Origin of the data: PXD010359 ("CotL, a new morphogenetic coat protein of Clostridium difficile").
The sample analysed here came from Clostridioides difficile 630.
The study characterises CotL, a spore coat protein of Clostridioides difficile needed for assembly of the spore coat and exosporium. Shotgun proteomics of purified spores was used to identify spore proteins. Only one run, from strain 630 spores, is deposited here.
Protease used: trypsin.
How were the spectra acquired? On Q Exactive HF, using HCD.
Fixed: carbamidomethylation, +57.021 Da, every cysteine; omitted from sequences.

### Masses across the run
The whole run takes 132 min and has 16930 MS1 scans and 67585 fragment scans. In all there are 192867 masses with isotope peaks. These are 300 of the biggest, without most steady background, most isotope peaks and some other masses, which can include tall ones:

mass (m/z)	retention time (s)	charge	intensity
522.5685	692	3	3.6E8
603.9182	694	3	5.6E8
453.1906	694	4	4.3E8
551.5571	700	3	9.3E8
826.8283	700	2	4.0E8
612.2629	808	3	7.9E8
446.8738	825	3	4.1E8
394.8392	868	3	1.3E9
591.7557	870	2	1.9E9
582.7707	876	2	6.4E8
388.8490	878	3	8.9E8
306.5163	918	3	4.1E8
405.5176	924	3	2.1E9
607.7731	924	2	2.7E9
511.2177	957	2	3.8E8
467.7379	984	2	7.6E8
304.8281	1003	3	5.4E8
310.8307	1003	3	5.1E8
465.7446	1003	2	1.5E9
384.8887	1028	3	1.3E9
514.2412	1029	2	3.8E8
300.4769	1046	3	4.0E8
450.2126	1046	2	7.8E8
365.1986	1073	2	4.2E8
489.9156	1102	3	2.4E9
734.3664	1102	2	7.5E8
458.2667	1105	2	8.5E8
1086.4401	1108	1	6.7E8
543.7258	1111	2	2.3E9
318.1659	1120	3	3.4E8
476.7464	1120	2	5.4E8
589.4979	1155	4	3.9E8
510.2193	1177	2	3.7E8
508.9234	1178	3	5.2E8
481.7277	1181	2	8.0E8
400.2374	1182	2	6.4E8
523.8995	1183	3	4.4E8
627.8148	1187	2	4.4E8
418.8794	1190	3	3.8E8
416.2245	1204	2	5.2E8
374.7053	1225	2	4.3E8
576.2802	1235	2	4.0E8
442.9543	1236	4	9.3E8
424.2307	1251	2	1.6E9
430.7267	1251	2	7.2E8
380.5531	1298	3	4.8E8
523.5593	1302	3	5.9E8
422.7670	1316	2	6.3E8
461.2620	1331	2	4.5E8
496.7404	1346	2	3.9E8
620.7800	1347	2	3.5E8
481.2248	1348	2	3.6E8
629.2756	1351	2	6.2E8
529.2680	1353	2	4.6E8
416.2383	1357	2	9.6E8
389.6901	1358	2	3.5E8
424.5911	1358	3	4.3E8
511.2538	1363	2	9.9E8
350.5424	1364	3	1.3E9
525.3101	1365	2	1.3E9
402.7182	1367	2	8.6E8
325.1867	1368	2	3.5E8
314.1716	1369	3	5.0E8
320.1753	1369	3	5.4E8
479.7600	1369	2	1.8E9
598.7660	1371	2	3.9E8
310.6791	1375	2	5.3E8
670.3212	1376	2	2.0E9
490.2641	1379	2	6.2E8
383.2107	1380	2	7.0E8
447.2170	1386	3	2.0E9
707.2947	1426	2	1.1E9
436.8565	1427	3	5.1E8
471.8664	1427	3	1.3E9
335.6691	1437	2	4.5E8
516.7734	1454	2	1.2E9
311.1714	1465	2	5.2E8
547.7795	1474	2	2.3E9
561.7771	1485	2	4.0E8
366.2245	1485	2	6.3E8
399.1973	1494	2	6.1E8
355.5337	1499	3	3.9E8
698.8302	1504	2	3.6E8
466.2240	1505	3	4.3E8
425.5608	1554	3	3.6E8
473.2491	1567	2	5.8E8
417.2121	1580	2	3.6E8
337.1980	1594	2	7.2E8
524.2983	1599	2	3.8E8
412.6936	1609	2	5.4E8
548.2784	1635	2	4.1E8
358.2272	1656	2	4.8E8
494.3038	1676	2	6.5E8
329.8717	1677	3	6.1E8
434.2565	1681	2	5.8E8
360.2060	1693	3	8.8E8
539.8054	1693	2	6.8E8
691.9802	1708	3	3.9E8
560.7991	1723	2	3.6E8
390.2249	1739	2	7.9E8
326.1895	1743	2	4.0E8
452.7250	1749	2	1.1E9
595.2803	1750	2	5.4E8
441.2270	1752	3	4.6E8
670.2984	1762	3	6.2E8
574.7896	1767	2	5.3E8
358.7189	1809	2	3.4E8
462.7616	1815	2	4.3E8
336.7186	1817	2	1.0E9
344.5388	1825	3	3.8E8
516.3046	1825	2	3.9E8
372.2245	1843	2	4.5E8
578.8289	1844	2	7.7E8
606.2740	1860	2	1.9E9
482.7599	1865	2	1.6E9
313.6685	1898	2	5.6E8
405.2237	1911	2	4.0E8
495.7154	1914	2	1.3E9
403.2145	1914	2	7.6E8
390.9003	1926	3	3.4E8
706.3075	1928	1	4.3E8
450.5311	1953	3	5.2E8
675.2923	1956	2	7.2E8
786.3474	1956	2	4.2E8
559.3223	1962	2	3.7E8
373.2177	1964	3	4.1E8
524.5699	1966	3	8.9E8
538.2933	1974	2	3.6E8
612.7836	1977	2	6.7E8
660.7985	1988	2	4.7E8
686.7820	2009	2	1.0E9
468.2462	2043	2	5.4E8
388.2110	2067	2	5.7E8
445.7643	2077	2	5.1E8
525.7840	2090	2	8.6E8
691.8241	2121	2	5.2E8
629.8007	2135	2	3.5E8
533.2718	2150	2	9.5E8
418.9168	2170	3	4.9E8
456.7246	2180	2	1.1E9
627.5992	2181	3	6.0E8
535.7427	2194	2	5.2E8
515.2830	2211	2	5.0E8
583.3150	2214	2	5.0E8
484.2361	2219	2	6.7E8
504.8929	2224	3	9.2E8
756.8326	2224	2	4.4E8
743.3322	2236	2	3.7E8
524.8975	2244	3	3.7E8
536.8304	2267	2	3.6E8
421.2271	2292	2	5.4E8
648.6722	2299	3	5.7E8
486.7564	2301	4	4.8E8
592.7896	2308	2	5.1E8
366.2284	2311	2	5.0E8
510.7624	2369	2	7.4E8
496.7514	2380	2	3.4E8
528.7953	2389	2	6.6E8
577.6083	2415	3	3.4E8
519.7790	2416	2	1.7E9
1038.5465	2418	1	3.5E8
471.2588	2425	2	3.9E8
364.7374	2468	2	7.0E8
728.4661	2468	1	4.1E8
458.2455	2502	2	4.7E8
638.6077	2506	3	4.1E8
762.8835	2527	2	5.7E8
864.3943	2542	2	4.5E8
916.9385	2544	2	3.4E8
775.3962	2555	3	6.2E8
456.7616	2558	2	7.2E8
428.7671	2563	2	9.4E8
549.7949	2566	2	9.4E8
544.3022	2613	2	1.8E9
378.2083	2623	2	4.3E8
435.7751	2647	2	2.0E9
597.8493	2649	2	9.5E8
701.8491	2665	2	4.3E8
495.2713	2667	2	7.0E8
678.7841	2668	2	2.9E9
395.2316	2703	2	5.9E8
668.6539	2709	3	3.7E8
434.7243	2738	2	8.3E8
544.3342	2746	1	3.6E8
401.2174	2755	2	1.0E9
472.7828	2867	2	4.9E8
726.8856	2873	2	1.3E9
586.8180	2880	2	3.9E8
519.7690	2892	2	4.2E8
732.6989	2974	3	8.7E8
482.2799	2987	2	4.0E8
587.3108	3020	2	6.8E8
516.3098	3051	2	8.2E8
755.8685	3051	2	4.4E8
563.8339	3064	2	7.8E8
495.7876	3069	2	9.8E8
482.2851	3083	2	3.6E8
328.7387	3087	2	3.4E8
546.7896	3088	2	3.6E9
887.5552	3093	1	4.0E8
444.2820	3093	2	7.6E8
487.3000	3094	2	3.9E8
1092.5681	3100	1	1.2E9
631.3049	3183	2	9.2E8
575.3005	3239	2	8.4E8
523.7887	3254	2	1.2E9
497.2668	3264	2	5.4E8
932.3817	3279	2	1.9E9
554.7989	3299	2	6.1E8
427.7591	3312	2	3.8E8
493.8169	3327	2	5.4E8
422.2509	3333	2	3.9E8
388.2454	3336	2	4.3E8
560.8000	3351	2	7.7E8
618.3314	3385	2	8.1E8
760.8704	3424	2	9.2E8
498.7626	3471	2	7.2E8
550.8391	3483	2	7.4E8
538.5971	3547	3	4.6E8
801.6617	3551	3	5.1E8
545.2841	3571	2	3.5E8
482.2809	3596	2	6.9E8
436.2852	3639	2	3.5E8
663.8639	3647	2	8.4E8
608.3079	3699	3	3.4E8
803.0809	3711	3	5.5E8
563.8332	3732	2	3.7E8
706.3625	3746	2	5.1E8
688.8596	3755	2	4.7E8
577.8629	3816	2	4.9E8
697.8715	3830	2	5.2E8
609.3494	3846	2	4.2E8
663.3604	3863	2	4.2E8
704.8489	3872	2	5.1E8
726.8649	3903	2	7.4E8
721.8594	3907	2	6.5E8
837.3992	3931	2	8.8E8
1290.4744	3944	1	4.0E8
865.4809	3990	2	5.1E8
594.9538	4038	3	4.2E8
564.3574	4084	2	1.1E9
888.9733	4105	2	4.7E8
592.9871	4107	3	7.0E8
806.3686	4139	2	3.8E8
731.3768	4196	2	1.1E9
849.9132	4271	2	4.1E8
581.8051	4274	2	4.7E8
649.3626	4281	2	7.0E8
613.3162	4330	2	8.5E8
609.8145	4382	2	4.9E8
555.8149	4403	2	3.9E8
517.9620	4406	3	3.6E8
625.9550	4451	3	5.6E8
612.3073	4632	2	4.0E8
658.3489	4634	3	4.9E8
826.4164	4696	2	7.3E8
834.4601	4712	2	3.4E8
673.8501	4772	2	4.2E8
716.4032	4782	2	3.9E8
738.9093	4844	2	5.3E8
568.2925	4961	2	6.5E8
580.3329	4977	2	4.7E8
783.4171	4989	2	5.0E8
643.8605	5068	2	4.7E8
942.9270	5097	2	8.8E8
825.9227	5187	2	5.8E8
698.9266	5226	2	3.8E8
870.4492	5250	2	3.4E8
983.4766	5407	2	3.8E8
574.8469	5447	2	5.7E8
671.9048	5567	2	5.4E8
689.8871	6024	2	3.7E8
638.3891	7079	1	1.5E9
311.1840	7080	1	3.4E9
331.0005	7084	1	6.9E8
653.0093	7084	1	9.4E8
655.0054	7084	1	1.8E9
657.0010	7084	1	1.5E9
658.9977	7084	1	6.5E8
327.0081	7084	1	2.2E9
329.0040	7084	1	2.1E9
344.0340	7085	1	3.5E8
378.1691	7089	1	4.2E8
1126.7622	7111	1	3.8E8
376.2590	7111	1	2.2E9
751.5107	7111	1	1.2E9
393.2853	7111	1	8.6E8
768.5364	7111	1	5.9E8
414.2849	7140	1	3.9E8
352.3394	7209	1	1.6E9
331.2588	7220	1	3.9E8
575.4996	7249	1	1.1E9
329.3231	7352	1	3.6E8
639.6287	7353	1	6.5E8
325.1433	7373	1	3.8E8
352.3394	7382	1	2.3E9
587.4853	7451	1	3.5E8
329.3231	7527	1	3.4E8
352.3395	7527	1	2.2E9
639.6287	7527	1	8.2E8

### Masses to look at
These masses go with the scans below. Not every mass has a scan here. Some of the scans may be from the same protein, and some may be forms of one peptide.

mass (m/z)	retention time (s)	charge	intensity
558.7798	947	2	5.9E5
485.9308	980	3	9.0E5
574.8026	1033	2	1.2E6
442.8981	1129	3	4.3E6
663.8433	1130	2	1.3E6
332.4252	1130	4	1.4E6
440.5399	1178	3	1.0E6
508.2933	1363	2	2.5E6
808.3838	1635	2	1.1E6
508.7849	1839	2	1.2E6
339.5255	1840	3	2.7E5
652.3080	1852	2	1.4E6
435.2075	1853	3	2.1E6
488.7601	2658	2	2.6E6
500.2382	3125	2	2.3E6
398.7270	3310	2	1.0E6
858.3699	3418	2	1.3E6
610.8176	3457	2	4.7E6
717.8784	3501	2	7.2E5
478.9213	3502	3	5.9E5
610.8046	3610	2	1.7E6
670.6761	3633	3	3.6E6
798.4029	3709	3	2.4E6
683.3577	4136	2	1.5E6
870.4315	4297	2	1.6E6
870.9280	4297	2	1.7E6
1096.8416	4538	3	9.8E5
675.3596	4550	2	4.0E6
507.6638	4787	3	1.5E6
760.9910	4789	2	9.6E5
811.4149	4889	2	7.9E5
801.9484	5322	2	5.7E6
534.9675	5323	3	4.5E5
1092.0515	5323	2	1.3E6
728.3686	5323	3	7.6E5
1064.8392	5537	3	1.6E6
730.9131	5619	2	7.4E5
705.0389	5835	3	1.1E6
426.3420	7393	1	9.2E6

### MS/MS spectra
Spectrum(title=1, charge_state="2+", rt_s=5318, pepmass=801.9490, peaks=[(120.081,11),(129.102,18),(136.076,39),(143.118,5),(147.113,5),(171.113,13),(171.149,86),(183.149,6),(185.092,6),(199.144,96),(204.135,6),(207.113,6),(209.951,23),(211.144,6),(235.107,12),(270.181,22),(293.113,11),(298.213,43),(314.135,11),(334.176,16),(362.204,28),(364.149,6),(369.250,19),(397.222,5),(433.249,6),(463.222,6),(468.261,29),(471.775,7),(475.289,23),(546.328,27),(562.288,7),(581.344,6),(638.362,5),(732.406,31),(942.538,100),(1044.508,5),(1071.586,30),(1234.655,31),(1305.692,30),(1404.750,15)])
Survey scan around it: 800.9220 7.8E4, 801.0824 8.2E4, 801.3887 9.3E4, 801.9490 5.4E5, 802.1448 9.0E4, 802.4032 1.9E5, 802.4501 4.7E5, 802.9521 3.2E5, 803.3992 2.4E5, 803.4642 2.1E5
Fragment annotation:
y_1 +K	147.113
y_2 +G	204.135
y_4 +GT	362.204
y_5 +I	475.289
y_6 +A	546.328
y_7 +W	732.406
y_9 +PI	942.538
y_9 2+	471.775
y_10 +E	1071.586
y_11 +Y	1234.655
y_12 +A	1305.692
y_13 +V	1404.750
b_2 +VV	199.144
b_3 +V	298.213
b_4 +A	369.250
y_1-H2O	129.102
a_2	171.149
internal VA-CO	143.118
internal VA	171.113
internal PI-CO	183.149
internal AY-CO	207.113
internal PI	211.144
internal AY	235.107
internal VVA	270.181
internal YE	293.113
internal VAY	334.176
internal AYE	364.149
internal PIW	397.222
internal VVAY	433.249
internal VAYE	463.222
internal PIWA	468.261
internal PIWAI	581.344
imm(Y)	136.076
First choice: VVVAYEPIWAIGTGK
How sure: 99%
From: Triosephosphate isomerase (tpi, Q181T6)

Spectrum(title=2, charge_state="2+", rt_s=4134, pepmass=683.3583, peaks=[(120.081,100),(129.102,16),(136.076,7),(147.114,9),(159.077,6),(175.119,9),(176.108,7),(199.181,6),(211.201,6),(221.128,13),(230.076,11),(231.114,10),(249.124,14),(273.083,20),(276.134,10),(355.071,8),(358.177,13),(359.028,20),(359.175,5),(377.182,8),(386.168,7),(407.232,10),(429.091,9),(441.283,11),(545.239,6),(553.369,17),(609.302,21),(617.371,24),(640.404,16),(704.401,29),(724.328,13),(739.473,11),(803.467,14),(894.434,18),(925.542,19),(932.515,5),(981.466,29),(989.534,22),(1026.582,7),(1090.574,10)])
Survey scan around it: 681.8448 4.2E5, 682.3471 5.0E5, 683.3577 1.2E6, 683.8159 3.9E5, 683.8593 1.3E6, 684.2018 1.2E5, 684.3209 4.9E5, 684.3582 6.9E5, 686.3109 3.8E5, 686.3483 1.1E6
Fragment annotation:
y_1 +K	147.114
y_3 +M[+15.9949]L	407.232
y_5 +PL	617.371
y_6 +S	704.401
y_7 +V	803.467
y_8 +E	932.515
y_9 +G	989.534
y_10 +T	1090.574
b_3 +GAF	276.134
b_4 +T	377.182
y_1-H2O	129.102
y_5-CH4SO	553.369
y_6-CH4SO	640.404
y_7-CH4SO	739.473
y_9-CH4SO	925.542
y_10-CH4SO	1026.582
b_4-H2O	359.175
b_6-H2O	545.239
internal TG	159.077
internal FT-CO	221.128
internal FT-H2O	231.114
internal FT	249.124
internal PLM[+15.9949]	358.177
imm(F)	120.081
First choice: GAFTGEVSPLM[+15.9949]LK
How sure: 99%
From: Triosephosphate isomerase (tpi, Q181T6)

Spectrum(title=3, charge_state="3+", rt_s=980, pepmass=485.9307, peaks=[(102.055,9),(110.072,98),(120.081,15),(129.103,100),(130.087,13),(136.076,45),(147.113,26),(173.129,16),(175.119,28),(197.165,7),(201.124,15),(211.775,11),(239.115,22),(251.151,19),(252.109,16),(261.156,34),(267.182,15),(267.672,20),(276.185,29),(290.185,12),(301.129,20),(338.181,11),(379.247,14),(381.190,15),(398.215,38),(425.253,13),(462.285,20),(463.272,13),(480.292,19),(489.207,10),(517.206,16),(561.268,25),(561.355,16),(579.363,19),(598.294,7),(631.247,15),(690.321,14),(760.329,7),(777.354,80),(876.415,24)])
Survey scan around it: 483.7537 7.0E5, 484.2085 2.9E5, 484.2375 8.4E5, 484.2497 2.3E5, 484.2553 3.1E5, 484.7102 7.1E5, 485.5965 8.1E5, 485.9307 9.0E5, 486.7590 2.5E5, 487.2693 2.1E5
Fragment annotation:
y_1 +K	147.113
y_2 +N	261.156
y_3 +H	398.215
y_5 +EY	690.321
y_6 +S	777.354
y_7 +V	876.415
b_3 +KIH	379.247
b_4 +T	480.292
b_5 +V	579.363
b_5 2+	290.185
y_1-H2O	129.103
y_1-NH3	130.087
y_3-NH3	381.190
y_6-NH3	760.329
y_10-H2O 2+	598.294
b_4-H2O	462.285
b_4-NH3	463.272
b_5-H2O	561.355
internal TV-CO	173.129
internal TV	201.124
internal HT	239.115
internal IH	251.151
internal HN	252.109
internal YH	301.129
internal HTV	338.181
internal SEYH	517.206
imm(E)	102.055
imm(H)	110.072
imm(Y)	136.076
First choice: KIHTVVSEYHNK as its M+1 isotope
How sure: 99%
From: 4-hydroxy-3-methylbut-2-enyl diphosphate reductase (ispH, Q187C6)

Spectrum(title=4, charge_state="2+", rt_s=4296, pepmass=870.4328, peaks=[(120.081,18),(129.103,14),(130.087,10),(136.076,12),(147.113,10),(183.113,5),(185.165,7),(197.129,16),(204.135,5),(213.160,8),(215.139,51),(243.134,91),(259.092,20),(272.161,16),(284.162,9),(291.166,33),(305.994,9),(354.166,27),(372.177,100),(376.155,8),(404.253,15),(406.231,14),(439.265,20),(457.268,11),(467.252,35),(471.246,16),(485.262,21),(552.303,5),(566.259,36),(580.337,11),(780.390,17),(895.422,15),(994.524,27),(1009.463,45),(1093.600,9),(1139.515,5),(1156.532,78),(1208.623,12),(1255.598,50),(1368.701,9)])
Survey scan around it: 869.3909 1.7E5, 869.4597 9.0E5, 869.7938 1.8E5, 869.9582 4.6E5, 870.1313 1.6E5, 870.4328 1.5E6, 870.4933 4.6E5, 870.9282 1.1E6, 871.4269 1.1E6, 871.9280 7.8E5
Fragment annotation:
y_1 +K	147.113
y_4 +SAT	406.231
y_5 +C	566.259
y_7 +TI	780.390
y_8 +D	895.422
y_9 +N	1009.463
y_10 +F	1156.532
y_11 +V	1255.598
b_2 +LE	243.134
b_3 +E	372.177
b_4 +I	485.262
y_1-H2O	129.103
y_1-NH3	130.087
y_10-NH3	1139.515
b_3-H2O	354.166
b_4-H2O	467.252
a_2	215.139
a_4	457.268
internal IV-CO	185.165
internal IV	213.160
internal EE	259.092
internal EEIV	471.246
imm(F)	120.081
First choice: LEEIVFNDTICSATK
How sure: 99%
From: 4-hydroxy-3-methylbut-2-enyl diphosphate reductase (ispH, Q187C6)
Probable second peptide in the scan: SAILM[+15.9949]DVGSGQILYEK (2+, m/z 870.44): b_3 272.161, y_4 552.303, y_9 994.524, y_11 1208.623

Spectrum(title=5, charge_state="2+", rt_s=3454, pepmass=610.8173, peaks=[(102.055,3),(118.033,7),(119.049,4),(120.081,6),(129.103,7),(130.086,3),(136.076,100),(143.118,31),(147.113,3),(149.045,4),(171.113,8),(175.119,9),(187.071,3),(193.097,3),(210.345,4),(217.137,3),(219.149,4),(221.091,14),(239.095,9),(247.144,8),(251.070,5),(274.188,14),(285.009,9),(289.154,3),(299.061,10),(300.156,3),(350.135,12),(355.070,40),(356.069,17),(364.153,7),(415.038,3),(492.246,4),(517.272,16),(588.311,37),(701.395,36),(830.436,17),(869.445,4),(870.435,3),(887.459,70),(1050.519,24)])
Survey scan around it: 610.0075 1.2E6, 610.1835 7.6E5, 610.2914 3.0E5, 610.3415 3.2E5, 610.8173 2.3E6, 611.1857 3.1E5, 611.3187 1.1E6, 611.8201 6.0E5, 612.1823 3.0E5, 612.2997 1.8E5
Fragment annotation:
y_1 +R	175.119
y_2 +V	274.188
y_4 +NE	517.272
y_5 +A	588.311
y_6 +L	701.395
y_7 +E	830.436
y_8 +G	887.459
y_9 +Y	1050.519
b_2 +GL	171.113
y_8-H2O	869.445
y_8-NH3	870.435
a_2	143.118
internal GE	187.071
internal YG-CO	193.097
internal YG	221.091
internal GEL	300.156
internal YGE	350.135
imm(E)	102.055
imm(Y)	136.076
First choice: GLYGELANEVR
How sure: 99%
From: Triosephosphate isomerase (tpi, Q181T6)

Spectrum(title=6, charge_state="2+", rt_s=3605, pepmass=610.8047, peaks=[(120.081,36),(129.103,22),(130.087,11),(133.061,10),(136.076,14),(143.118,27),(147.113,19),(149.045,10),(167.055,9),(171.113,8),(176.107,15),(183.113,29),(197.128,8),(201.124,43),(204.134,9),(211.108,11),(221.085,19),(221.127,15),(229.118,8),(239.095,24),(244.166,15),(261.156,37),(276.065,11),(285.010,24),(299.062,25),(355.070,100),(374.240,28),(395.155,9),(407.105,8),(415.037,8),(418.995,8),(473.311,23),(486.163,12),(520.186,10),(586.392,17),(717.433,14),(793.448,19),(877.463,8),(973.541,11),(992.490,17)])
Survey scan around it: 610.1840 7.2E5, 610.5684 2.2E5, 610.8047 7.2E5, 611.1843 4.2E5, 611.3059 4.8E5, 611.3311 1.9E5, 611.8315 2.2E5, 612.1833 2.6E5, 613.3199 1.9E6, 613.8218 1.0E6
Fragment annotation:
y_1 +K	147.113
y_2 +G	204.134
y_3 +G	261.156
y_4 +I	374.240
y_5 +V	473.311
y_6 +I	586.392
y_7 +M	717.433
y_8 +C	877.463
y_9 +D	992.490
b_2 +EV	229.118
y_1-H2O	129.103
y_1-NH3	130.087
b_2-H2O	211.108
b_4-H2O	486.163
a_2	201.124
internal DCM	407.105
internal DCMI	520.186
First choice: EVDCMIVIGGK
How sure: 99%
From: 4-hydroxy-3-methylbut-2-enyl diphosphate reductase (ispH, Q187C6)

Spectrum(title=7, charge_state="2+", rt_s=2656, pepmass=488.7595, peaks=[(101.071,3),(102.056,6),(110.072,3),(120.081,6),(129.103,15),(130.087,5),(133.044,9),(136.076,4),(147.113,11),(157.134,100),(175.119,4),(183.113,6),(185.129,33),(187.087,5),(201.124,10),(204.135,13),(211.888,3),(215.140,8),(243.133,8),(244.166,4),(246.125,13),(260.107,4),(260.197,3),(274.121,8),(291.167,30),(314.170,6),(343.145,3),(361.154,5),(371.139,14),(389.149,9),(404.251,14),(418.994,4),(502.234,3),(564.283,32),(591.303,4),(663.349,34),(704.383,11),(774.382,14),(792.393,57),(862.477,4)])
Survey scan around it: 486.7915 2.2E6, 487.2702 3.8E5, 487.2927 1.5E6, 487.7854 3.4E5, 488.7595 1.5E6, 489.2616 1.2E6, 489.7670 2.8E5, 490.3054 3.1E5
Fragment annotation:
y_1 +K	147.113
y_2 +G	204.135
y_3 +S	291.167
y_4 +L	404.251
y_5 +C	564.283
y_6 +V	663.349
y_7 +E	792.393
b_2 +AL	185.129
b_3 +E	314.170
y_1-H2O	129.103
y_1-NH3	130.087
y_7-H2O	774.382
a_2	157.134
internal LS-H2O	183.113
internal LS	201.124
internal LE-CO	215.140
internal LE	243.133
internal CL-CO	246.125
internal VC	260.107
internal CL	274.121
internal CLS-H2O	343.145
internal CLS	361.154
internal EVC-H2O	371.139
internal EVC	389.149
internal LEVC	502.234
imm(E)	102.056
imm(C(cam))	133.044
First choice: ALEVCLSGK
How sure: 99%
From: tRNA dimethylallyltransferase (miaA, Q187T5)

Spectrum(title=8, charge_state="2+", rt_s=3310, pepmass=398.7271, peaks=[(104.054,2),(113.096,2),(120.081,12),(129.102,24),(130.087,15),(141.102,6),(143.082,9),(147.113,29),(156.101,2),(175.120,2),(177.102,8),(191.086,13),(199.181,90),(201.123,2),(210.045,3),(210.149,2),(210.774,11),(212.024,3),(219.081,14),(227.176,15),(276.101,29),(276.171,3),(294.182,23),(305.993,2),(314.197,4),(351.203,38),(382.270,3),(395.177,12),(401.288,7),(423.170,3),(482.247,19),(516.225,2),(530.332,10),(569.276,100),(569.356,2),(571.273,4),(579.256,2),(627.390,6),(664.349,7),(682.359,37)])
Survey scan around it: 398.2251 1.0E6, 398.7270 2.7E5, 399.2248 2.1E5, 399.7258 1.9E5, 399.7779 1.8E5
Fragment annotation:
y_1 +K	147.113
y_2 +F	294.182
y_3 +G	351.203
y_4 +M	482.247
y_5 +S	569.276
y_6 +L	682.359
b_2 +LL	227.176
y_1-H2O	129.102
y_1-NH3	130.087
y_2-H2O	276.171
y_6-H2O	664.349
a_2	199.181
internal SM-CO	191.086
internal LS	201.123
internal SM	219.081
internal SMG	276.101
internal SMGF	423.170
imm(M)	104.054
imm(F)	120.081
First choice: LLSMGFK as its M+1 isotope
How sure: 99%
From: tRNA dimethylallyltransferase (miaA, Q187T5)

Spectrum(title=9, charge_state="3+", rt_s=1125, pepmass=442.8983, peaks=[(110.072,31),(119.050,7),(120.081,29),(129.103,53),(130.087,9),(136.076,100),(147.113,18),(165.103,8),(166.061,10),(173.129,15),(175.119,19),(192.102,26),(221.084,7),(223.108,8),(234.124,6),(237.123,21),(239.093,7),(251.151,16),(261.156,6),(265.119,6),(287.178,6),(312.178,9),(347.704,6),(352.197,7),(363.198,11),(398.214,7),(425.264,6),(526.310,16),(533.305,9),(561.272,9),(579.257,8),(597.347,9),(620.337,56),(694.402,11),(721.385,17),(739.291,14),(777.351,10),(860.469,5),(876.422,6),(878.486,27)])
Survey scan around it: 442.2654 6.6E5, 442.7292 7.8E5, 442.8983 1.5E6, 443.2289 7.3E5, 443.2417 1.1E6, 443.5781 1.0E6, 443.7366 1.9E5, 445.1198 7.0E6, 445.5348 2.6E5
Fragment annotation:
y_1 +K	147.113
y_2 +N	261.156
y_3 +H	398.214
y_4 +Y	561.272
y_6 +SE	777.351
y_7 +V	876.422
b_2 +IH	251.151
b_3 +T	352.197
y_1-H2O	129.103
y_1-NH3	130.087
imm(H)	110.072
imm(Y)	136.076
First choice: IHTVVSEYHNK
How sure: 99%
From: 4-hydroxy-3-methylbut-2-enyl diphosphate reductase (ispH, Q187C6)
Probable second peptide in the scan: YTSGITSR (2+, m/z 442.73): y_1 175.119, b_2 265.119, y_3 363.198, y_5 533.305, y_6 620.337, y_7 721.385

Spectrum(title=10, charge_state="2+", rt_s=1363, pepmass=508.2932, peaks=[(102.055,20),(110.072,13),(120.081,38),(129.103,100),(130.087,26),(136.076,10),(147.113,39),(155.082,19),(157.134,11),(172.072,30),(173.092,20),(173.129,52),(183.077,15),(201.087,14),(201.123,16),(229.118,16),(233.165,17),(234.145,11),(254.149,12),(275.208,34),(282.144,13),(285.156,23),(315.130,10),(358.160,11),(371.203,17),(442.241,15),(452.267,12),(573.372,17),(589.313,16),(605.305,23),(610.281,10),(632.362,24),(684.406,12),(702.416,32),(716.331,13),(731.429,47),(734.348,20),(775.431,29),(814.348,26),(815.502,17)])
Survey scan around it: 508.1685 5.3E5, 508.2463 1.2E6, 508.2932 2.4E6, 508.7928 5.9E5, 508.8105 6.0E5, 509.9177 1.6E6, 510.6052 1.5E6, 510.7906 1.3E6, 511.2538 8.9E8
Fragment annotation:
y_1 +K	147.113
y_2 +K	275.208
y_5 +NAI	573.372
y_6 +E	702.416
y_7 +I	815.502
b_2 +EA	201.087
y_1-H2O	129.103
y_1-NH3	130.087
y_6-H2O	684.406
b_2-H2O	183.077
b_6-H2O	610.281
a_1	102.055
a_2	173.092
internal ENA	315.130
First choice: EAIENAIKK
How sure: 90%

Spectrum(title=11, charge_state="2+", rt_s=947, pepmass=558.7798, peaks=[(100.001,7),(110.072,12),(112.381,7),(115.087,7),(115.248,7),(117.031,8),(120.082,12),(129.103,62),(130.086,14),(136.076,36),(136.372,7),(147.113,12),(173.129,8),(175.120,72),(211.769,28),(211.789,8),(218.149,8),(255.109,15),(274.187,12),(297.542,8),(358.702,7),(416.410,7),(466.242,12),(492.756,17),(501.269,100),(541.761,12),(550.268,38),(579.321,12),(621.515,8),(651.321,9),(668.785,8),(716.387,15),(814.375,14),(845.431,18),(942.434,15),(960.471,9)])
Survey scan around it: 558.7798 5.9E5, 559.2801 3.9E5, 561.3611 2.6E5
Fragment annotation:
y_1 +R	175.120
y_3 +YQ	466.242
y_4 +L	579.321
y_5 +H	716.387
y_5 2+	358.702
y_6 +E	845.431
y_7 2+ +R	501.269
b_5	651.321
b_6 +Y	814.375
b_7 +Q	942.434
y_7-NH3 2+	492.756
b_2-NH3	255.109
precursor-NH3 2+	550.268
imm(H)	110.072
imm(Y)	136.076
First choice: DREHLYQR
How sure: 99%
From: tRNA dimethylallyltransferase (miaA, Q187T5)

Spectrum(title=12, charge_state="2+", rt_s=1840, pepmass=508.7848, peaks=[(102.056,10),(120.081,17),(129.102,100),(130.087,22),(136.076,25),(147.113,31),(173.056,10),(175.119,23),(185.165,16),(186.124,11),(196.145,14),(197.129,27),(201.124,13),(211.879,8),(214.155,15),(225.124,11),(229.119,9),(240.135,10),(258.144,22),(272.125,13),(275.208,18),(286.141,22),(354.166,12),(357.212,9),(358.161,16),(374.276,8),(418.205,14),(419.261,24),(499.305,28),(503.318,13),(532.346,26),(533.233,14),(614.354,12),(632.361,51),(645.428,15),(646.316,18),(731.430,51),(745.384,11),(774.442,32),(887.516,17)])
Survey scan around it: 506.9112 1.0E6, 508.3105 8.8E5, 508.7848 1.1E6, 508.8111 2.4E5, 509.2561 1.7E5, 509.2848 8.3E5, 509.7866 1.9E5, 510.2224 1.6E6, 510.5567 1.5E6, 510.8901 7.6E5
Fragment annotation:
y_1 +K	147.113
y_2 +K	275.208
y_3 +V	374.276
y_4 +E	503.318
y_5 +E	632.361
y_6 +V	731.430
b_2 +N[+0.9840]G	173.056
b_3 +L	286.141
y_1-H2O	129.102
y_1-NH3	130.087
y_5-H2O	614.354
y_6-H2O 2+	357.212
a_3	258.144
internal VEE	358.161
imm(E)	102.056
First choice: N[+0.9840]GLVEEVKK
How sure: 98%
From: tRNA dimethylallyltransferase (miaA, Q187T5)

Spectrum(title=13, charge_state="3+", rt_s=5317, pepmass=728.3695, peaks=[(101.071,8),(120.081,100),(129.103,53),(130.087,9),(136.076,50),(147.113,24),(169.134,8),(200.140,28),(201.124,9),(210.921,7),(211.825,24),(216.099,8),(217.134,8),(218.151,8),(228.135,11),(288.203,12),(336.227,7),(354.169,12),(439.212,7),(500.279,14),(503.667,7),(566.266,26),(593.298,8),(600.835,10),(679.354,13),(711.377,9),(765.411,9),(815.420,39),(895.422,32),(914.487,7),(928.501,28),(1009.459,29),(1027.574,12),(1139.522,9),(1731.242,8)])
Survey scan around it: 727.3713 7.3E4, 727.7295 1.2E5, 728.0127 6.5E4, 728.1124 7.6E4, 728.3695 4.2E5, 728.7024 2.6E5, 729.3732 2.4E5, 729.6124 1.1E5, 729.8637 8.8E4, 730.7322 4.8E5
Against scan 4, this peptide measures about 443.24 Da heavier. Recurring here: scan 4's y_1, y_5, y_8 and y_9. Shifted by that mass: that scan's b_3 to 815.420 (b_7 here), b_4 to 928.501 (b_8 here).
Fragment annotation:
y_1 +K	147.113
y_5	566.266
y_6 +I	679.354
y_8 +DT	895.422
y_9 +N	1009.459
b_2 +LS	201.124
b_7	815.420
b_8 +I	928.501
b_9 +V	1027.574
y_1-H2O	129.103
y_1-NH3	130.087
y_8-H2O 2+	439.212
y_10-NH3	1139.522
imm(F)	120.081
First choice: LSDKLEEIVFNDTICSATK
How sure: 98%
From: 4-hydroxy-3-methylbut-2-enyl diphosphate reductase (ispH, Q187C6)

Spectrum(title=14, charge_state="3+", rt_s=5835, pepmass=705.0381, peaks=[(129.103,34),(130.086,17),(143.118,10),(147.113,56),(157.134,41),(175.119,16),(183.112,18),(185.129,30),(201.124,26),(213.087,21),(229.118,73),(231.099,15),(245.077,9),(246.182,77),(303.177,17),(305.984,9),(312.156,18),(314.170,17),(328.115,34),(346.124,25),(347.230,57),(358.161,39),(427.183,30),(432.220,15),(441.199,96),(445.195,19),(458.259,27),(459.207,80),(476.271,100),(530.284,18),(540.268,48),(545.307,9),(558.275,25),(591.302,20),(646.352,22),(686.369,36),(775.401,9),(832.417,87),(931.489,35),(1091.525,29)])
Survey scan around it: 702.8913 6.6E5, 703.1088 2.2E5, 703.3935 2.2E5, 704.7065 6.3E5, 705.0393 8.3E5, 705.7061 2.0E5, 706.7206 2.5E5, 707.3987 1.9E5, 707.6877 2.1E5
Fragment annotation:
y_1 +R	175.119
y_2 +Q	303.177
y_3 +E	432.220
y_4 +L	545.307
y_5 +T	646.352
y_6 +E	775.401
y_7 +G	832.417
y_8 +V	931.489
y_9 +C	1091.525
b_2 +AL	185.129
b_3 +E	314.170
a_2	157.134
First choice: ALEVGIDPILCVGETLEQR as its M+1 isotope
How sure: 99%
From: Triosephosphate isomerase (tpi, Q181T6)

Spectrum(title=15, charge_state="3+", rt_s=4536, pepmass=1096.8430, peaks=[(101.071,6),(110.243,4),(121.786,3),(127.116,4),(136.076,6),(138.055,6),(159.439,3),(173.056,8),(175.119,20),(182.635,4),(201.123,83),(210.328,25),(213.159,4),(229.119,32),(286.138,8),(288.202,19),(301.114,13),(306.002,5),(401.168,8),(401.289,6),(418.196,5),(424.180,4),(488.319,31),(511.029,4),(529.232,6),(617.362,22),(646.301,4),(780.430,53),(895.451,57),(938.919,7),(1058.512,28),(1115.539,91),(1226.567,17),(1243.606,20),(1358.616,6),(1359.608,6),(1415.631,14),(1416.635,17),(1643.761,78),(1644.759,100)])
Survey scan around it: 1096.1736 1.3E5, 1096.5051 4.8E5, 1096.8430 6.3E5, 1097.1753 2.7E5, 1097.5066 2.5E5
Fragment annotation: no assignments
First choice: unassigned

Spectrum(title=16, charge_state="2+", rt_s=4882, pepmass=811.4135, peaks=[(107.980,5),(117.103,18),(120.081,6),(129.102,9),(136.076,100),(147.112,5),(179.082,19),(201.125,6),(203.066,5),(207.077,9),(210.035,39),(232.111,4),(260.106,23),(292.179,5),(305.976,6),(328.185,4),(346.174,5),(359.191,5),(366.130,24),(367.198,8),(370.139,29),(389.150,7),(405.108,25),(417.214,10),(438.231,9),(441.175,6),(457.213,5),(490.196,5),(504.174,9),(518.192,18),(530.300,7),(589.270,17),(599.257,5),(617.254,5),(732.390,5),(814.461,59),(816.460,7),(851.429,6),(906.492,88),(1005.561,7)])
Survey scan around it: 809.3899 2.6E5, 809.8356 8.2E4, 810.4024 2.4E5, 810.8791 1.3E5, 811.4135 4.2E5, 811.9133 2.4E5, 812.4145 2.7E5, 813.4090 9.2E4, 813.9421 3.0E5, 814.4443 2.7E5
Fragment annotation:
y_1 +K	147.112
y_8	906.492
y_9 +V	1005.561
b_2 +VC	260.106
b_3 +E	389.150
b_4 +D	504.174
b_5 +L	617.254
y_1-H2O	129.102
y_3-H2O	359.191
a_2	232.111
internal DLV	328.185
internal PTF	346.174
internal CED	405.108
internal PTFA	417.214
internal CEDL	518.192
internal PTFAI	530.300
imm(F)	120.081
First choice: VCEDLVPTFAIETK
How sure: 85%
From: 4-hydroxy-3-methylbut-2-enyl diphosphate reductase (ispH, Q187C6)

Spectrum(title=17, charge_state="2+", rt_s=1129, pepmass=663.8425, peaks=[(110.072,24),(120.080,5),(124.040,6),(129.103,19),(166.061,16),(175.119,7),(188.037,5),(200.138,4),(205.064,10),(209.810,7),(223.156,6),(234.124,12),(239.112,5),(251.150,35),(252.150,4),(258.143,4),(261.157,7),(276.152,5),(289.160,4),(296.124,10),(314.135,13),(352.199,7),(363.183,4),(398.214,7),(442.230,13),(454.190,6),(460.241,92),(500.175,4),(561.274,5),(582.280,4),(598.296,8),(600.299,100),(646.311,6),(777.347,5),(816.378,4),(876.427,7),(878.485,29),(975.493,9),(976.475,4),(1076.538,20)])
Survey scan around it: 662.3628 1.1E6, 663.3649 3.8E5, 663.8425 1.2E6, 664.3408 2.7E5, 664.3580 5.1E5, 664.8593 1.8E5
The same neutral mass as scan 9, in a different charge state and at about the same time. Recurring here: scan 9's b_2, b_3, y_2, y_3, y_4, y_6 and y_7.
Fragment annotation:
y_2 +NK	261.157
y_3 +H	398.214
y_4 +Y	561.274
y_6 +SE	777.347
y_7 +V	876.427
y_8 +V	975.493
y_9 +T	1076.538
b_2 +IH	251.150
b_3 +T	352.199
y_1-H2O	129.103
y_10-H2O 2+	598.296
b_10-NH3 2+	582.280
a_2	223.156
imm(H)	110.072
First choice: IHTVVSEYHNK
How sure: 99%
From: 4-hydroxy-3-methylbut-2-enyl diphosphate reductase (ispH, Q187C6)

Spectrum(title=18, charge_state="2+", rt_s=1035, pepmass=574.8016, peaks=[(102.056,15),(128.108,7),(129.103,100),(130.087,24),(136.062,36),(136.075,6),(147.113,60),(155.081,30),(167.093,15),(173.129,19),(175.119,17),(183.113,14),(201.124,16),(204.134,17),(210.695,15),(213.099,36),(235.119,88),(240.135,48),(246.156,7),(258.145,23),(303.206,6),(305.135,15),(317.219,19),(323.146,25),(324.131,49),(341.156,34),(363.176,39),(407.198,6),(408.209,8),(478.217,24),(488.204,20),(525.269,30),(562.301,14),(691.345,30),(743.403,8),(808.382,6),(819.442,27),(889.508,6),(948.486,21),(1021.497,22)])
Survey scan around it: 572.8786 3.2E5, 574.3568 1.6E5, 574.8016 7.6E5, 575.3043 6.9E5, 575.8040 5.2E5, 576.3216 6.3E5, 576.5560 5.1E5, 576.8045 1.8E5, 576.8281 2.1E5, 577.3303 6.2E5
Fragment annotation:
y_1 +K	147.113
y_3 +GV	303.206
y_5 +MQ	562.301
y_6 +E	691.345
y_7 +K	819.442
y_8 +E	948.486
y_9 2+ +T	525.269
b_2 +VT	201.124
y_1-H2O	129.103
y_1-NH3	130.087
b_2-H2O	183.113
a_2	173.129
imm(E)	102.056
First choice: VTEKEMQGVK
How sure: 99%
From: tRNA dimethylallyltransferase (miaA, Q187T5)

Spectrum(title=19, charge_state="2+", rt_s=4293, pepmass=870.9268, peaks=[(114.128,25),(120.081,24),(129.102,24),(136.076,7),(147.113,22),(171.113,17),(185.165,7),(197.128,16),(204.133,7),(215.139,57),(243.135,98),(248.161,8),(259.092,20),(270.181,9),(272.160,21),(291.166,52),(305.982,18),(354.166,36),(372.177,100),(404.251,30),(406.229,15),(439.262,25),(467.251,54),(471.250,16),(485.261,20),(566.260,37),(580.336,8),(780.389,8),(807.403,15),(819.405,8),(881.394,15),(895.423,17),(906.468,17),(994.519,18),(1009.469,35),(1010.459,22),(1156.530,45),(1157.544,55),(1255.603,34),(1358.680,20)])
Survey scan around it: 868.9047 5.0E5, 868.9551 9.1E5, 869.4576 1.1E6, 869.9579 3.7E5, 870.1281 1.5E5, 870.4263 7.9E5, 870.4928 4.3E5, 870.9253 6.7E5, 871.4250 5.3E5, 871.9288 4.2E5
Fragment annotation:
y_1 +K	147.113
y_2 +T	248.161
y_4 +SA	406.229
y_5 +C	566.260
y_7 +TI	780.389
y_8 +D	895.423
y_9 +N	1009.469
y_10 +F	1156.530
y_11 +V	1255.603
b_2 +LE	243.135
b_3 +E	372.177
b_4 +I	485.261
y_1-H2O	129.102
b_3-H2O	354.166
b_4-H2O	467.251
a_2	215.139
internal EE	259.092
imm(F)	120.081
First choice: LEEIVFNDTICSATK as its M+1 isotope
How sure: 99%
From: 4-hydroxy-3-methylbut-2-enyl diphosphate reductase (ispH, Q187C6)

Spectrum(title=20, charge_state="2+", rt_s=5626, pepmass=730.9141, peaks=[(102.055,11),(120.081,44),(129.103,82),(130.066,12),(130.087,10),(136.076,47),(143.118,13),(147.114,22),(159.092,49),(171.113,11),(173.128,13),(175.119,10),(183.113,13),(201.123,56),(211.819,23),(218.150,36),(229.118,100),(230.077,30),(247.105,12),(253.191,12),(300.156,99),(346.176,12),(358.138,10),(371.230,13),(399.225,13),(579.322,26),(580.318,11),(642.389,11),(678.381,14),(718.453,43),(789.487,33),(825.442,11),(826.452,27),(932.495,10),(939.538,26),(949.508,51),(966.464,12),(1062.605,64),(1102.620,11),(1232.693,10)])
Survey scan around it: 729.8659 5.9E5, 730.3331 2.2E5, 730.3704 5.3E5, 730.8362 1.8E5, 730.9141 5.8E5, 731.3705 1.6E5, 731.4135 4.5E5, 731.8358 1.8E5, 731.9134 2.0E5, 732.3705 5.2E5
Fragment annotation:
y_1 +K	147.114
y_6	718.453
y_7 +A	789.487
y_8 +C	949.508
y_9 +I	1062.605
y_11 +AV	1232.693
b_2 +VE	229.118
b_3 +A	300.156
b_4 +V	399.225
y_1-H2O	129.103
y_1-NH3	130.087
y_8-NH3	932.495
a_2	201.123
a_4	371.230
internal AV-CO	143.118
internal AV	171.113
internal PFT	346.176
imm(E)	102.055
imm(F)	120.081
First choice: VEAVICAPFTLLK
How sure: 99%
From: Triosephosphate isomerase (tpi, Q181T6)

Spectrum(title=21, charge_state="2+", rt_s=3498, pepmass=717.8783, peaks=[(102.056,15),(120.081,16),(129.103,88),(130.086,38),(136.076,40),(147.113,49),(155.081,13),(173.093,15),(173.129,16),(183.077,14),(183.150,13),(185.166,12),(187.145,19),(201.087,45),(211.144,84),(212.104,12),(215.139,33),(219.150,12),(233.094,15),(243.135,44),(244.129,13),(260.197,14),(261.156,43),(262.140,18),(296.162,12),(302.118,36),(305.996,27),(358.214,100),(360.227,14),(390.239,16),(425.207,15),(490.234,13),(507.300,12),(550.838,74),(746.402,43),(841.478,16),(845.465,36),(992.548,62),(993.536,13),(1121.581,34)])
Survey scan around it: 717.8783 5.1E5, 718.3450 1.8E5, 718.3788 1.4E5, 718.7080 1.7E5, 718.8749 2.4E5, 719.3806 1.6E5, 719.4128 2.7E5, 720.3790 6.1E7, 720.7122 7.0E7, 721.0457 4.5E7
Fragment annotation:
y_1 +K	147.113
y_2 +D	262.140
y_3 +K	390.239
y_6 +NEI	746.402
y_7 +V	845.465
y_8 +F	992.548
y_9 +E	1121.581
b_2 +EA	201.087
y_1-H2O	129.103
y_1-NH3	130.086
y_2-H2O	244.129
b_2-H2O	183.077
b_3-H2O	296.162
b_4-H2O	425.207
a_1	102.056
a_2	173.093
imm(F)	120.081
First choice: EALEFVNEIKDK
How sure: 99%
From: Triosephosphate isomerase (tpi, Q181T6)

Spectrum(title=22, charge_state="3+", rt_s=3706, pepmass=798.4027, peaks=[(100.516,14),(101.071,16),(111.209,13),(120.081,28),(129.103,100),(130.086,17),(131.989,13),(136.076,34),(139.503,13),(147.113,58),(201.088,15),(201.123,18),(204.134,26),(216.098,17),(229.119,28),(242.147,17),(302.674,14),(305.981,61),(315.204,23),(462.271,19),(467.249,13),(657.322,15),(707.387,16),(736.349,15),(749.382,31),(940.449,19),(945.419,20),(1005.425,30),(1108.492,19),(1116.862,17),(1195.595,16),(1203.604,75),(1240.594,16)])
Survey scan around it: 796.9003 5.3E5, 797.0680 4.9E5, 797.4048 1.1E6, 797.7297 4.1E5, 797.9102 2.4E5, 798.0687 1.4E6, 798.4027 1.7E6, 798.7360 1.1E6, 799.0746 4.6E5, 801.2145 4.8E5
Fragment annotation: no assignments
First choice: unidentified

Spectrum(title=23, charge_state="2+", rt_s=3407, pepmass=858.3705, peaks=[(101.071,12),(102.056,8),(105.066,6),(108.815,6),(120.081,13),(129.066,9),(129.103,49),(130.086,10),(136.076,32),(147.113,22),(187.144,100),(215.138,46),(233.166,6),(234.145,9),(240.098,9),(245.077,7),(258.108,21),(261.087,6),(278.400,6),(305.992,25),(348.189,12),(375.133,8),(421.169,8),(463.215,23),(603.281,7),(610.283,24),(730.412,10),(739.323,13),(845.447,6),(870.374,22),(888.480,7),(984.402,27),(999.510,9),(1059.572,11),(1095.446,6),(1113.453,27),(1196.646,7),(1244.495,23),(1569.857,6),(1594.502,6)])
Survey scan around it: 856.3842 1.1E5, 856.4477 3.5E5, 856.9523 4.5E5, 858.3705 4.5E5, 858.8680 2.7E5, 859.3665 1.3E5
Fragment annotation:
y_1 +K	147.113
y_2 +S	234.145
y_3 +N	348.189
y_4 +D	463.215
y_5 +F	610.283
y_6 +E	739.323
y_7 +M	870.374
y_8 +N	984.402
y_9 +E	1113.453
y_10 +M	1244.495
b_2 +TL	215.138
b_5 +EQM	603.281
y_1-H2O	129.103
y_1-NH3	130.086
y_9-H2O	1095.446
a_2	187.144
internal EQ-H2O	240.098
internal EQ	258.108
internal MEN	375.133
imm(Q)	101.071
imm(E)	102.056
imm(F)	120.081
First choice: TLEQMENMEFDNSK
How sure: 90%
From: 4-hydroxy-3-methylbut-2-enyl diphosphate reductase (ispH, Q187C6)

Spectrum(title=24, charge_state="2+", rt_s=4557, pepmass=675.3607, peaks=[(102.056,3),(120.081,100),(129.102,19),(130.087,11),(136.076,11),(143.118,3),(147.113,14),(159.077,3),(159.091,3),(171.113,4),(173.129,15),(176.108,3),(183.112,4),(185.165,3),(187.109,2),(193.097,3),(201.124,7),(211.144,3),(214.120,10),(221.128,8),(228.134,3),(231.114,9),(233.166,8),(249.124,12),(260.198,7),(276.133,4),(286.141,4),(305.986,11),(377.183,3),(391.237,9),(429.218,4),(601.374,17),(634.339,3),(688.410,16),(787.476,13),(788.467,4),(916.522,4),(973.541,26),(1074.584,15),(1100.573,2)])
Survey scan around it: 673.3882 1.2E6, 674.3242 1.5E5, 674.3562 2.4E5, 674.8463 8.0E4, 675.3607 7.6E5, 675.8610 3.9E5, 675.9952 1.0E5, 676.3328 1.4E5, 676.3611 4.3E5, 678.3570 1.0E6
Compared with scan 2, this peptide measures about 16.00 Da lighter. Shared peaks include scan 2's b_3, b_4 and y_1. Shifted by that mass: scan 2's y_3 to 391.237, y_5 to 601.374, y_6 to 688.410, y_7 to 787.476, y_8 to 916.522.
Fragment annotation:
y_1 +K	147.113
y_2 +L	260.198
y_3 +M	391.237
y_5 +PL	601.374
y_6 +S	688.410
y_7 +V	787.476
y_8 +E	916.522
y_9 +G	973.541
y_10 +T	1074.584
b_3 +GAF	276.133
b_4 +T	377.183
y_1-H2O	129.102
y_1-NH3	130.087
internal TG	159.077
internal VS	187.109
internal PL	211.144
internal FT-CO	221.128
internal FT-H2O	231.114
internal FT	249.124
internal GEV	286.141
internal SPLM	429.218
imm(E)	102.056
imm(F)	120.081
First choice: GAFTGEVSPLMLK
How sure: 99%
From: Triosephosphate isomerase (tpi, Q181T6)

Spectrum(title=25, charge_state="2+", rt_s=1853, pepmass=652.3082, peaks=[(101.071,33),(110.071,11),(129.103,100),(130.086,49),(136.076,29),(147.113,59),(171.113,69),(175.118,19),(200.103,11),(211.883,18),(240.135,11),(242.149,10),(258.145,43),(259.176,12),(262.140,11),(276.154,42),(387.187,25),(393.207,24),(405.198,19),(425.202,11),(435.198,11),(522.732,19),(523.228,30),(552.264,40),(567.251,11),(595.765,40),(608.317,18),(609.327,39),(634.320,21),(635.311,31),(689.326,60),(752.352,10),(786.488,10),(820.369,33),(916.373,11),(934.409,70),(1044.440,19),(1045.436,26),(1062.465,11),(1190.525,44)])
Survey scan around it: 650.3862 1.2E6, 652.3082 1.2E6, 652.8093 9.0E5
Fragment annotation:
y_1 +K	147.113
y_2 +E	276.154
y_3 +E	405.198
y_4 +F	552.264
y_5 +H	689.326
y_6 +M	820.369
y_7 +N	934.409
y_8 +Q	1062.465
y_9 2+ +A	567.251
y_10 +G	1190.525
y_10 2+	595.765
b_2 +IG	171.113
b_3 +A	242.149
b_7	752.352
y_1-H2O	129.103
y_1-NH3	130.086
y_2-H2O	258.145
y_3-H2O	387.187
y_8-NH3	1045.436
y_8-H2O 2+	522.732
y_8-NH3 2+	523.228
internal AQ	200.103
imm(Q)	101.071
imm(H)	110.071
First choice: IGAQNMHFEEK
How sure: 99%
From: Triosephosphate isomerase (tpi, Q181T6)

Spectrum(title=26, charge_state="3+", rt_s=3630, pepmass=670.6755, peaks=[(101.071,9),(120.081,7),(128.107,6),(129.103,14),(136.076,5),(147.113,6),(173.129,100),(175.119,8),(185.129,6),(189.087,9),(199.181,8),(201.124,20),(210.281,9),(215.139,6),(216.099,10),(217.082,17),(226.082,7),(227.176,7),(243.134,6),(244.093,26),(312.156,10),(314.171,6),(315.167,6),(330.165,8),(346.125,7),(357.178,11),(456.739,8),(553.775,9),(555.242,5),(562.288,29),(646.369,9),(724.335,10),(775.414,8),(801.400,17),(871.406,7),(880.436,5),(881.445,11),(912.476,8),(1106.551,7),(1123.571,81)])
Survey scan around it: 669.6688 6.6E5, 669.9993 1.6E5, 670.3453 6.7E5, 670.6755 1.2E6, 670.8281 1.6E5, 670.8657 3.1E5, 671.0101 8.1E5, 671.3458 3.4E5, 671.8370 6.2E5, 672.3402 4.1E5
Fragment annotation:
y_1 +R	175.119
y_5	646.369
y_6 +E	775.414
y_7 +H	912.476
y_7 2+	456.739
y_9 +PN	1123.571
y_9 2+	562.288
b_2 +TV	201.124
b_3 +N	315.167
y_9-NH3	1106.551
y_9-NH3 2+	553.775
a_2	173.129
internal DT-CO	189.087
internal II-CO	199.181
internal TI	215.139
internal NE-CO	216.099
internal DT	217.082
internal NE-H2O	226.082
internal II	227.176
internal EI	243.134
internal NE	244.093
internal IDT-H2O	312.156
internal IDT	330.165
internal NEI	357.178
First choice: TVNEIDTIPNHENMIIR as its M+1 isotope
How sure: 90%
From: 4-hydroxy-3-methylbut-2-enyl diphosphate reductase (ispH, Q187C6)

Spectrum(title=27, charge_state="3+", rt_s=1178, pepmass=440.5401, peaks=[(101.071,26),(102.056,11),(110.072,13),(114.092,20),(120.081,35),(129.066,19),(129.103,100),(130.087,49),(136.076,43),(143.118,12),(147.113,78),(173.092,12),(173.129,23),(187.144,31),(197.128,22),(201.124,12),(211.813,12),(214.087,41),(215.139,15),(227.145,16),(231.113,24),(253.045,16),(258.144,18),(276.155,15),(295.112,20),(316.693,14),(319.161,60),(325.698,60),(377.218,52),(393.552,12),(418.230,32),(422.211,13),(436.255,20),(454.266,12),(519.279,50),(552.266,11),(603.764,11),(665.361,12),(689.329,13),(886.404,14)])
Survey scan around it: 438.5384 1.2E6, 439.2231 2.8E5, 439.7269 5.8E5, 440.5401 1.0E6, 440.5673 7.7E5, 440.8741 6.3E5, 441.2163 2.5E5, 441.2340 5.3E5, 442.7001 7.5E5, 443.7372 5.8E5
Against scan 25, the neutral mass is about 16.00 Da heavier. Shared peaks include that scan's y_1, y_2, y_4 and y_5. Shifted by that mass, divided by the ion's charge: that scan's y_10 2+ to 603.764.
Fragment annotation:
y_1 +K	147.113
y_2 +E	276.155
y_4 +FE	552.266
y_5 +H	689.329
y_10 2+	603.764
y_1-H2O	129.103
y_1-NH3	130.087
y_2-H2O	258.144
y_7-CH4SO	886.404
a_2	143.118
imm(Q)	101.071
imm(E)	102.056
imm(H)	110.072
imm(F)	120.081
First choice: IGAQNM[+15.9949]HFEEK
How sure: 99%
From: Triosephosphate isomerase (tpi, Q181T6)

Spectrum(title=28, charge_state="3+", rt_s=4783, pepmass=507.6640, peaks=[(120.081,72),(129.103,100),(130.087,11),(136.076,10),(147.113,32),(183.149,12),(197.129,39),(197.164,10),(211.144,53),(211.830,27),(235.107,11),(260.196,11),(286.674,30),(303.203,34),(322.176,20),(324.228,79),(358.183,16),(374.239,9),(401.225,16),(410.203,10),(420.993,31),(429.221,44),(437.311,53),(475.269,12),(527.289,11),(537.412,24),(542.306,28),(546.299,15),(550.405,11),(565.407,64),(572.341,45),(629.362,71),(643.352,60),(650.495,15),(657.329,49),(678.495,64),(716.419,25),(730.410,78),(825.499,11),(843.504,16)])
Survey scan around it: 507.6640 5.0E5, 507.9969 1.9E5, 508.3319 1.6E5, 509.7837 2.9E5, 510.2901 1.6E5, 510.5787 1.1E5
Fragment annotation:
y_1 +K	147.113
y_3 +VG	303.203
y_4 +A	374.239
y_6 +PT	572.341
y_6 2+	286.674
y_7 +G	629.362
y_8 +T	730.410
b_5	565.407
b_6 +I	678.495
y_1-H2O	129.103
y_1-NH3	130.087
a_5	537.412
a_6	650.495
internal IPL	324.228
internal IPLI	437.311
First choice: KIPLIILTGPTAVGK
How sure: 99%
From: tRNA dimethylallyltransferase (miaA, Q187T5)

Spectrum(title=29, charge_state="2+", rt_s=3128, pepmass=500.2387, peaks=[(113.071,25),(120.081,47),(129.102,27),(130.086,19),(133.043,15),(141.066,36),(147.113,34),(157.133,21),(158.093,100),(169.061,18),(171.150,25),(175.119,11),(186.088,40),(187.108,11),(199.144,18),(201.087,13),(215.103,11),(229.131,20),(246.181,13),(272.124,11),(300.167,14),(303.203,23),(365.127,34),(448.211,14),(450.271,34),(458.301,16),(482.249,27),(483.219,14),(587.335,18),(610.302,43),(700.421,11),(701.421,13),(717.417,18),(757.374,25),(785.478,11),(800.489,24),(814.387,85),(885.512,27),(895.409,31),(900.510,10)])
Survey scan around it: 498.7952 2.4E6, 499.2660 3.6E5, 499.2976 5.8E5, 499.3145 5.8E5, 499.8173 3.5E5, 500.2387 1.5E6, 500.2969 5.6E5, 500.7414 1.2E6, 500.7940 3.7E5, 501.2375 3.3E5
Fragment annotation:
y_1 +K	147.113
y_2 +V	246.181
y_3 +G	303.203
y_4 +F	450.271
y_5 +C	610.302
y_6 +F	757.374
y_7 +G	814.387
b_2 +NA	186.088
y_1-H2O	129.102
y_1-NH3	130.086
b_2-NH3	169.061
a_2	158.093
internal GFC	365.127
imm(F)	120.081
imm(C(cam))	133.043
First choice: NAGFCFGVK
How sure: 99%
From: 4-hydroxy-3-methylbut-2-enyl diphosphate reductase (ispH, Q187C6)

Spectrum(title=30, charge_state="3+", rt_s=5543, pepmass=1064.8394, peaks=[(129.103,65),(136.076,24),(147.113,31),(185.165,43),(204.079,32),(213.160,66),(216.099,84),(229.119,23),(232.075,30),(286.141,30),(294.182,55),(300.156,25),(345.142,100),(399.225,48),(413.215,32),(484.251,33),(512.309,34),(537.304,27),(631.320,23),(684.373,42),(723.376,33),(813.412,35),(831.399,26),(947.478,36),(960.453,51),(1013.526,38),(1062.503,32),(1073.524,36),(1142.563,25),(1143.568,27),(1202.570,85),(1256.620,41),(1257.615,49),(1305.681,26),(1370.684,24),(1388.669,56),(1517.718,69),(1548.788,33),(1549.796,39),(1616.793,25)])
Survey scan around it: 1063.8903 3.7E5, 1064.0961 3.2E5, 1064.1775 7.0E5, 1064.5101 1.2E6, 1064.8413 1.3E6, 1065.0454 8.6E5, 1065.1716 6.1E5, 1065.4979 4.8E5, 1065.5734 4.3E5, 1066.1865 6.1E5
Fragment annotation: no assignments
First choice: no reliable match

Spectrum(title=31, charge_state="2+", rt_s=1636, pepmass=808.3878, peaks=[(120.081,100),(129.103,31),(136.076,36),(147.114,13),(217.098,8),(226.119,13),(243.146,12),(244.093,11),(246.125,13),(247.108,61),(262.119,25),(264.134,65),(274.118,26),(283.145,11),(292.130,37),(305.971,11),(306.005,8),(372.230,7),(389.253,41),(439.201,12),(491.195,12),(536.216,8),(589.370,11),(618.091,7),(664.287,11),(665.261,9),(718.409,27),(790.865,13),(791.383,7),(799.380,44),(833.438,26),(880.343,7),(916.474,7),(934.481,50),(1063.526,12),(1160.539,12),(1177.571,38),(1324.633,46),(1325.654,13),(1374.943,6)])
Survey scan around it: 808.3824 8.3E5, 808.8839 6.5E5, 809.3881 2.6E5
Fragment annotation:
y_1 +K	147.114
y_3 +NK	389.253
y_5 +TV	589.370
y_6 +E	718.409
y_7 +D	833.438
y_8 +T	934.481
y_9 +E	1063.526
y_10 +N	1177.571
y_11 +F	1324.633
b_2 +QY	292.130
b_3 +F	439.201
y_1-H2O	129.103
y_3-NH3	372.230
y_8-H2O	916.474
y_10-NH3	1160.539
b_2-H2O	274.118
b_4-NH3	536.216
b_5-NH3	665.261
b_7-H2O	880.343
a_2	264.134
precursor-H2O 2+	799.380
internal NK	243.146
internal NE	244.093
internal FN	262.119
imm(F)	120.081
imm(Y)	136.076
First choice: QYFNETDETVNKK
How sure: 90%
From: Triosephosphate isomerase (tpi, Q181T6)

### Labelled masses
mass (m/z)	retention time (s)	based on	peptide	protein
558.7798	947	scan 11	DREHLYQR	miaA
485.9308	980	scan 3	KIHTVVSEYHNK as its M+1 isotope	ispH
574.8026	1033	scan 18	VTEKEMQGVK	miaA
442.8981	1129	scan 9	IHTVVSEYHNK	ispH
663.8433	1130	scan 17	IHTVVSEYHNK	ispH
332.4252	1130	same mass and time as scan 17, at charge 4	IHTVVSEYHNK	ispH
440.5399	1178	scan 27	IGAQNM[+15.9949]HFEEK	tpi
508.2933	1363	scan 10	EAIENAIKK	-
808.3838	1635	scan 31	QYFNETDETVNKK	tpi
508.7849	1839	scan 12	N[+0.9840]GLVEEVKK	miaA
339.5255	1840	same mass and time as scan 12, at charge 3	N[+0.9840]GLVEEVKK	miaA
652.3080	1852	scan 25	IGAQNMHFEEK	tpi
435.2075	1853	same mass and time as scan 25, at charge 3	IGAQNMHFEEK	tpi
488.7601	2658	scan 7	ALEVCLSGK	miaA
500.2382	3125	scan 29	NAGFCFGVK	ispH
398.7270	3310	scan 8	LLSMGFK as its M+1 isotope	miaA
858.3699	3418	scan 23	TLEQMENMEFDNSK	ispH
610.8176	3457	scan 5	GLYGELANEVR	tpi
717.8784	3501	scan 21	EALEFVNEIKDK	tpi
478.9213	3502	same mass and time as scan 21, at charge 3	EALEFVNEIKDK	tpi
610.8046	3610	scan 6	EVDCMIVIGGK	ispH
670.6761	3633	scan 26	TVNEIDTIPNHENMIIR as its M+1 isotope	ispH
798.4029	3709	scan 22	no label	-
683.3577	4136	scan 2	GAFTGEVSPLM[+15.9949]LK	tpi
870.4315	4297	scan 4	LEEIVFNDTICSATK	ispH
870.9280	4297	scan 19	LEEIVFNDTICSATK as its M+1 isotope	ispH
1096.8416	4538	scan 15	no label	-
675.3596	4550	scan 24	GAFTGEVSPLMLK	tpi
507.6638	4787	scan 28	KIPLIILTGPTAVGK	miaA
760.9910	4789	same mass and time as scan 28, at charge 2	KIPLIILTGPTAVGK	miaA
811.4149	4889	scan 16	VCEDLVPTFAIETK	ispH
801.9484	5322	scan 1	VVVAYEPIWAIGTGK	tpi
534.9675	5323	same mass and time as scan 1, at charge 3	VVVAYEPIWAIGTGK	tpi
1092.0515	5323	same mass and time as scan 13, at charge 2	LSDKLEEIVFNDTICSATK	ispH
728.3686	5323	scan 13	LSDKLEEIVFNDTICSATK	ispH
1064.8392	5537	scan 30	no label	-
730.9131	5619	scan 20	VEAVICAPFTLLK	tpi
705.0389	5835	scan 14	ALEVGIDPILCVGETLEQR as its M+1 isotope	tpi
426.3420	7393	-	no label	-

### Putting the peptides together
- Scans 1, 2, 5, 14, 20, 21, 24, 25, 27 and 31: 8 peptides of Triosephosphate isomerase (tpi, Q181T6). These scans cover residues 18-29, 35-47, 60-83, 99-111, 115-133, 161-175 and 195-205 of its 247 residues.
- Scans 3, 4, 6, 9, 13, 16, 17, 19, 23, 26 and 29: 9 peptides of 4-hydroxy-3-methylbut-2-enyl diphosphate reductase (ispH, Q187C6). These scans cover residues 8-16, 56-72, 101-112, 143-156, 178-196, 208-218 and 229-242 of its 279 residues.
- Scans 7, 8, 11, 12, 18 and 28: 6 peptides of tRNA dimethylallyltransferase (miaA, Q187T5). These scans cover residues 3-17, 51-60, 166-174, 199-206 and 217-232 of its 311 residues.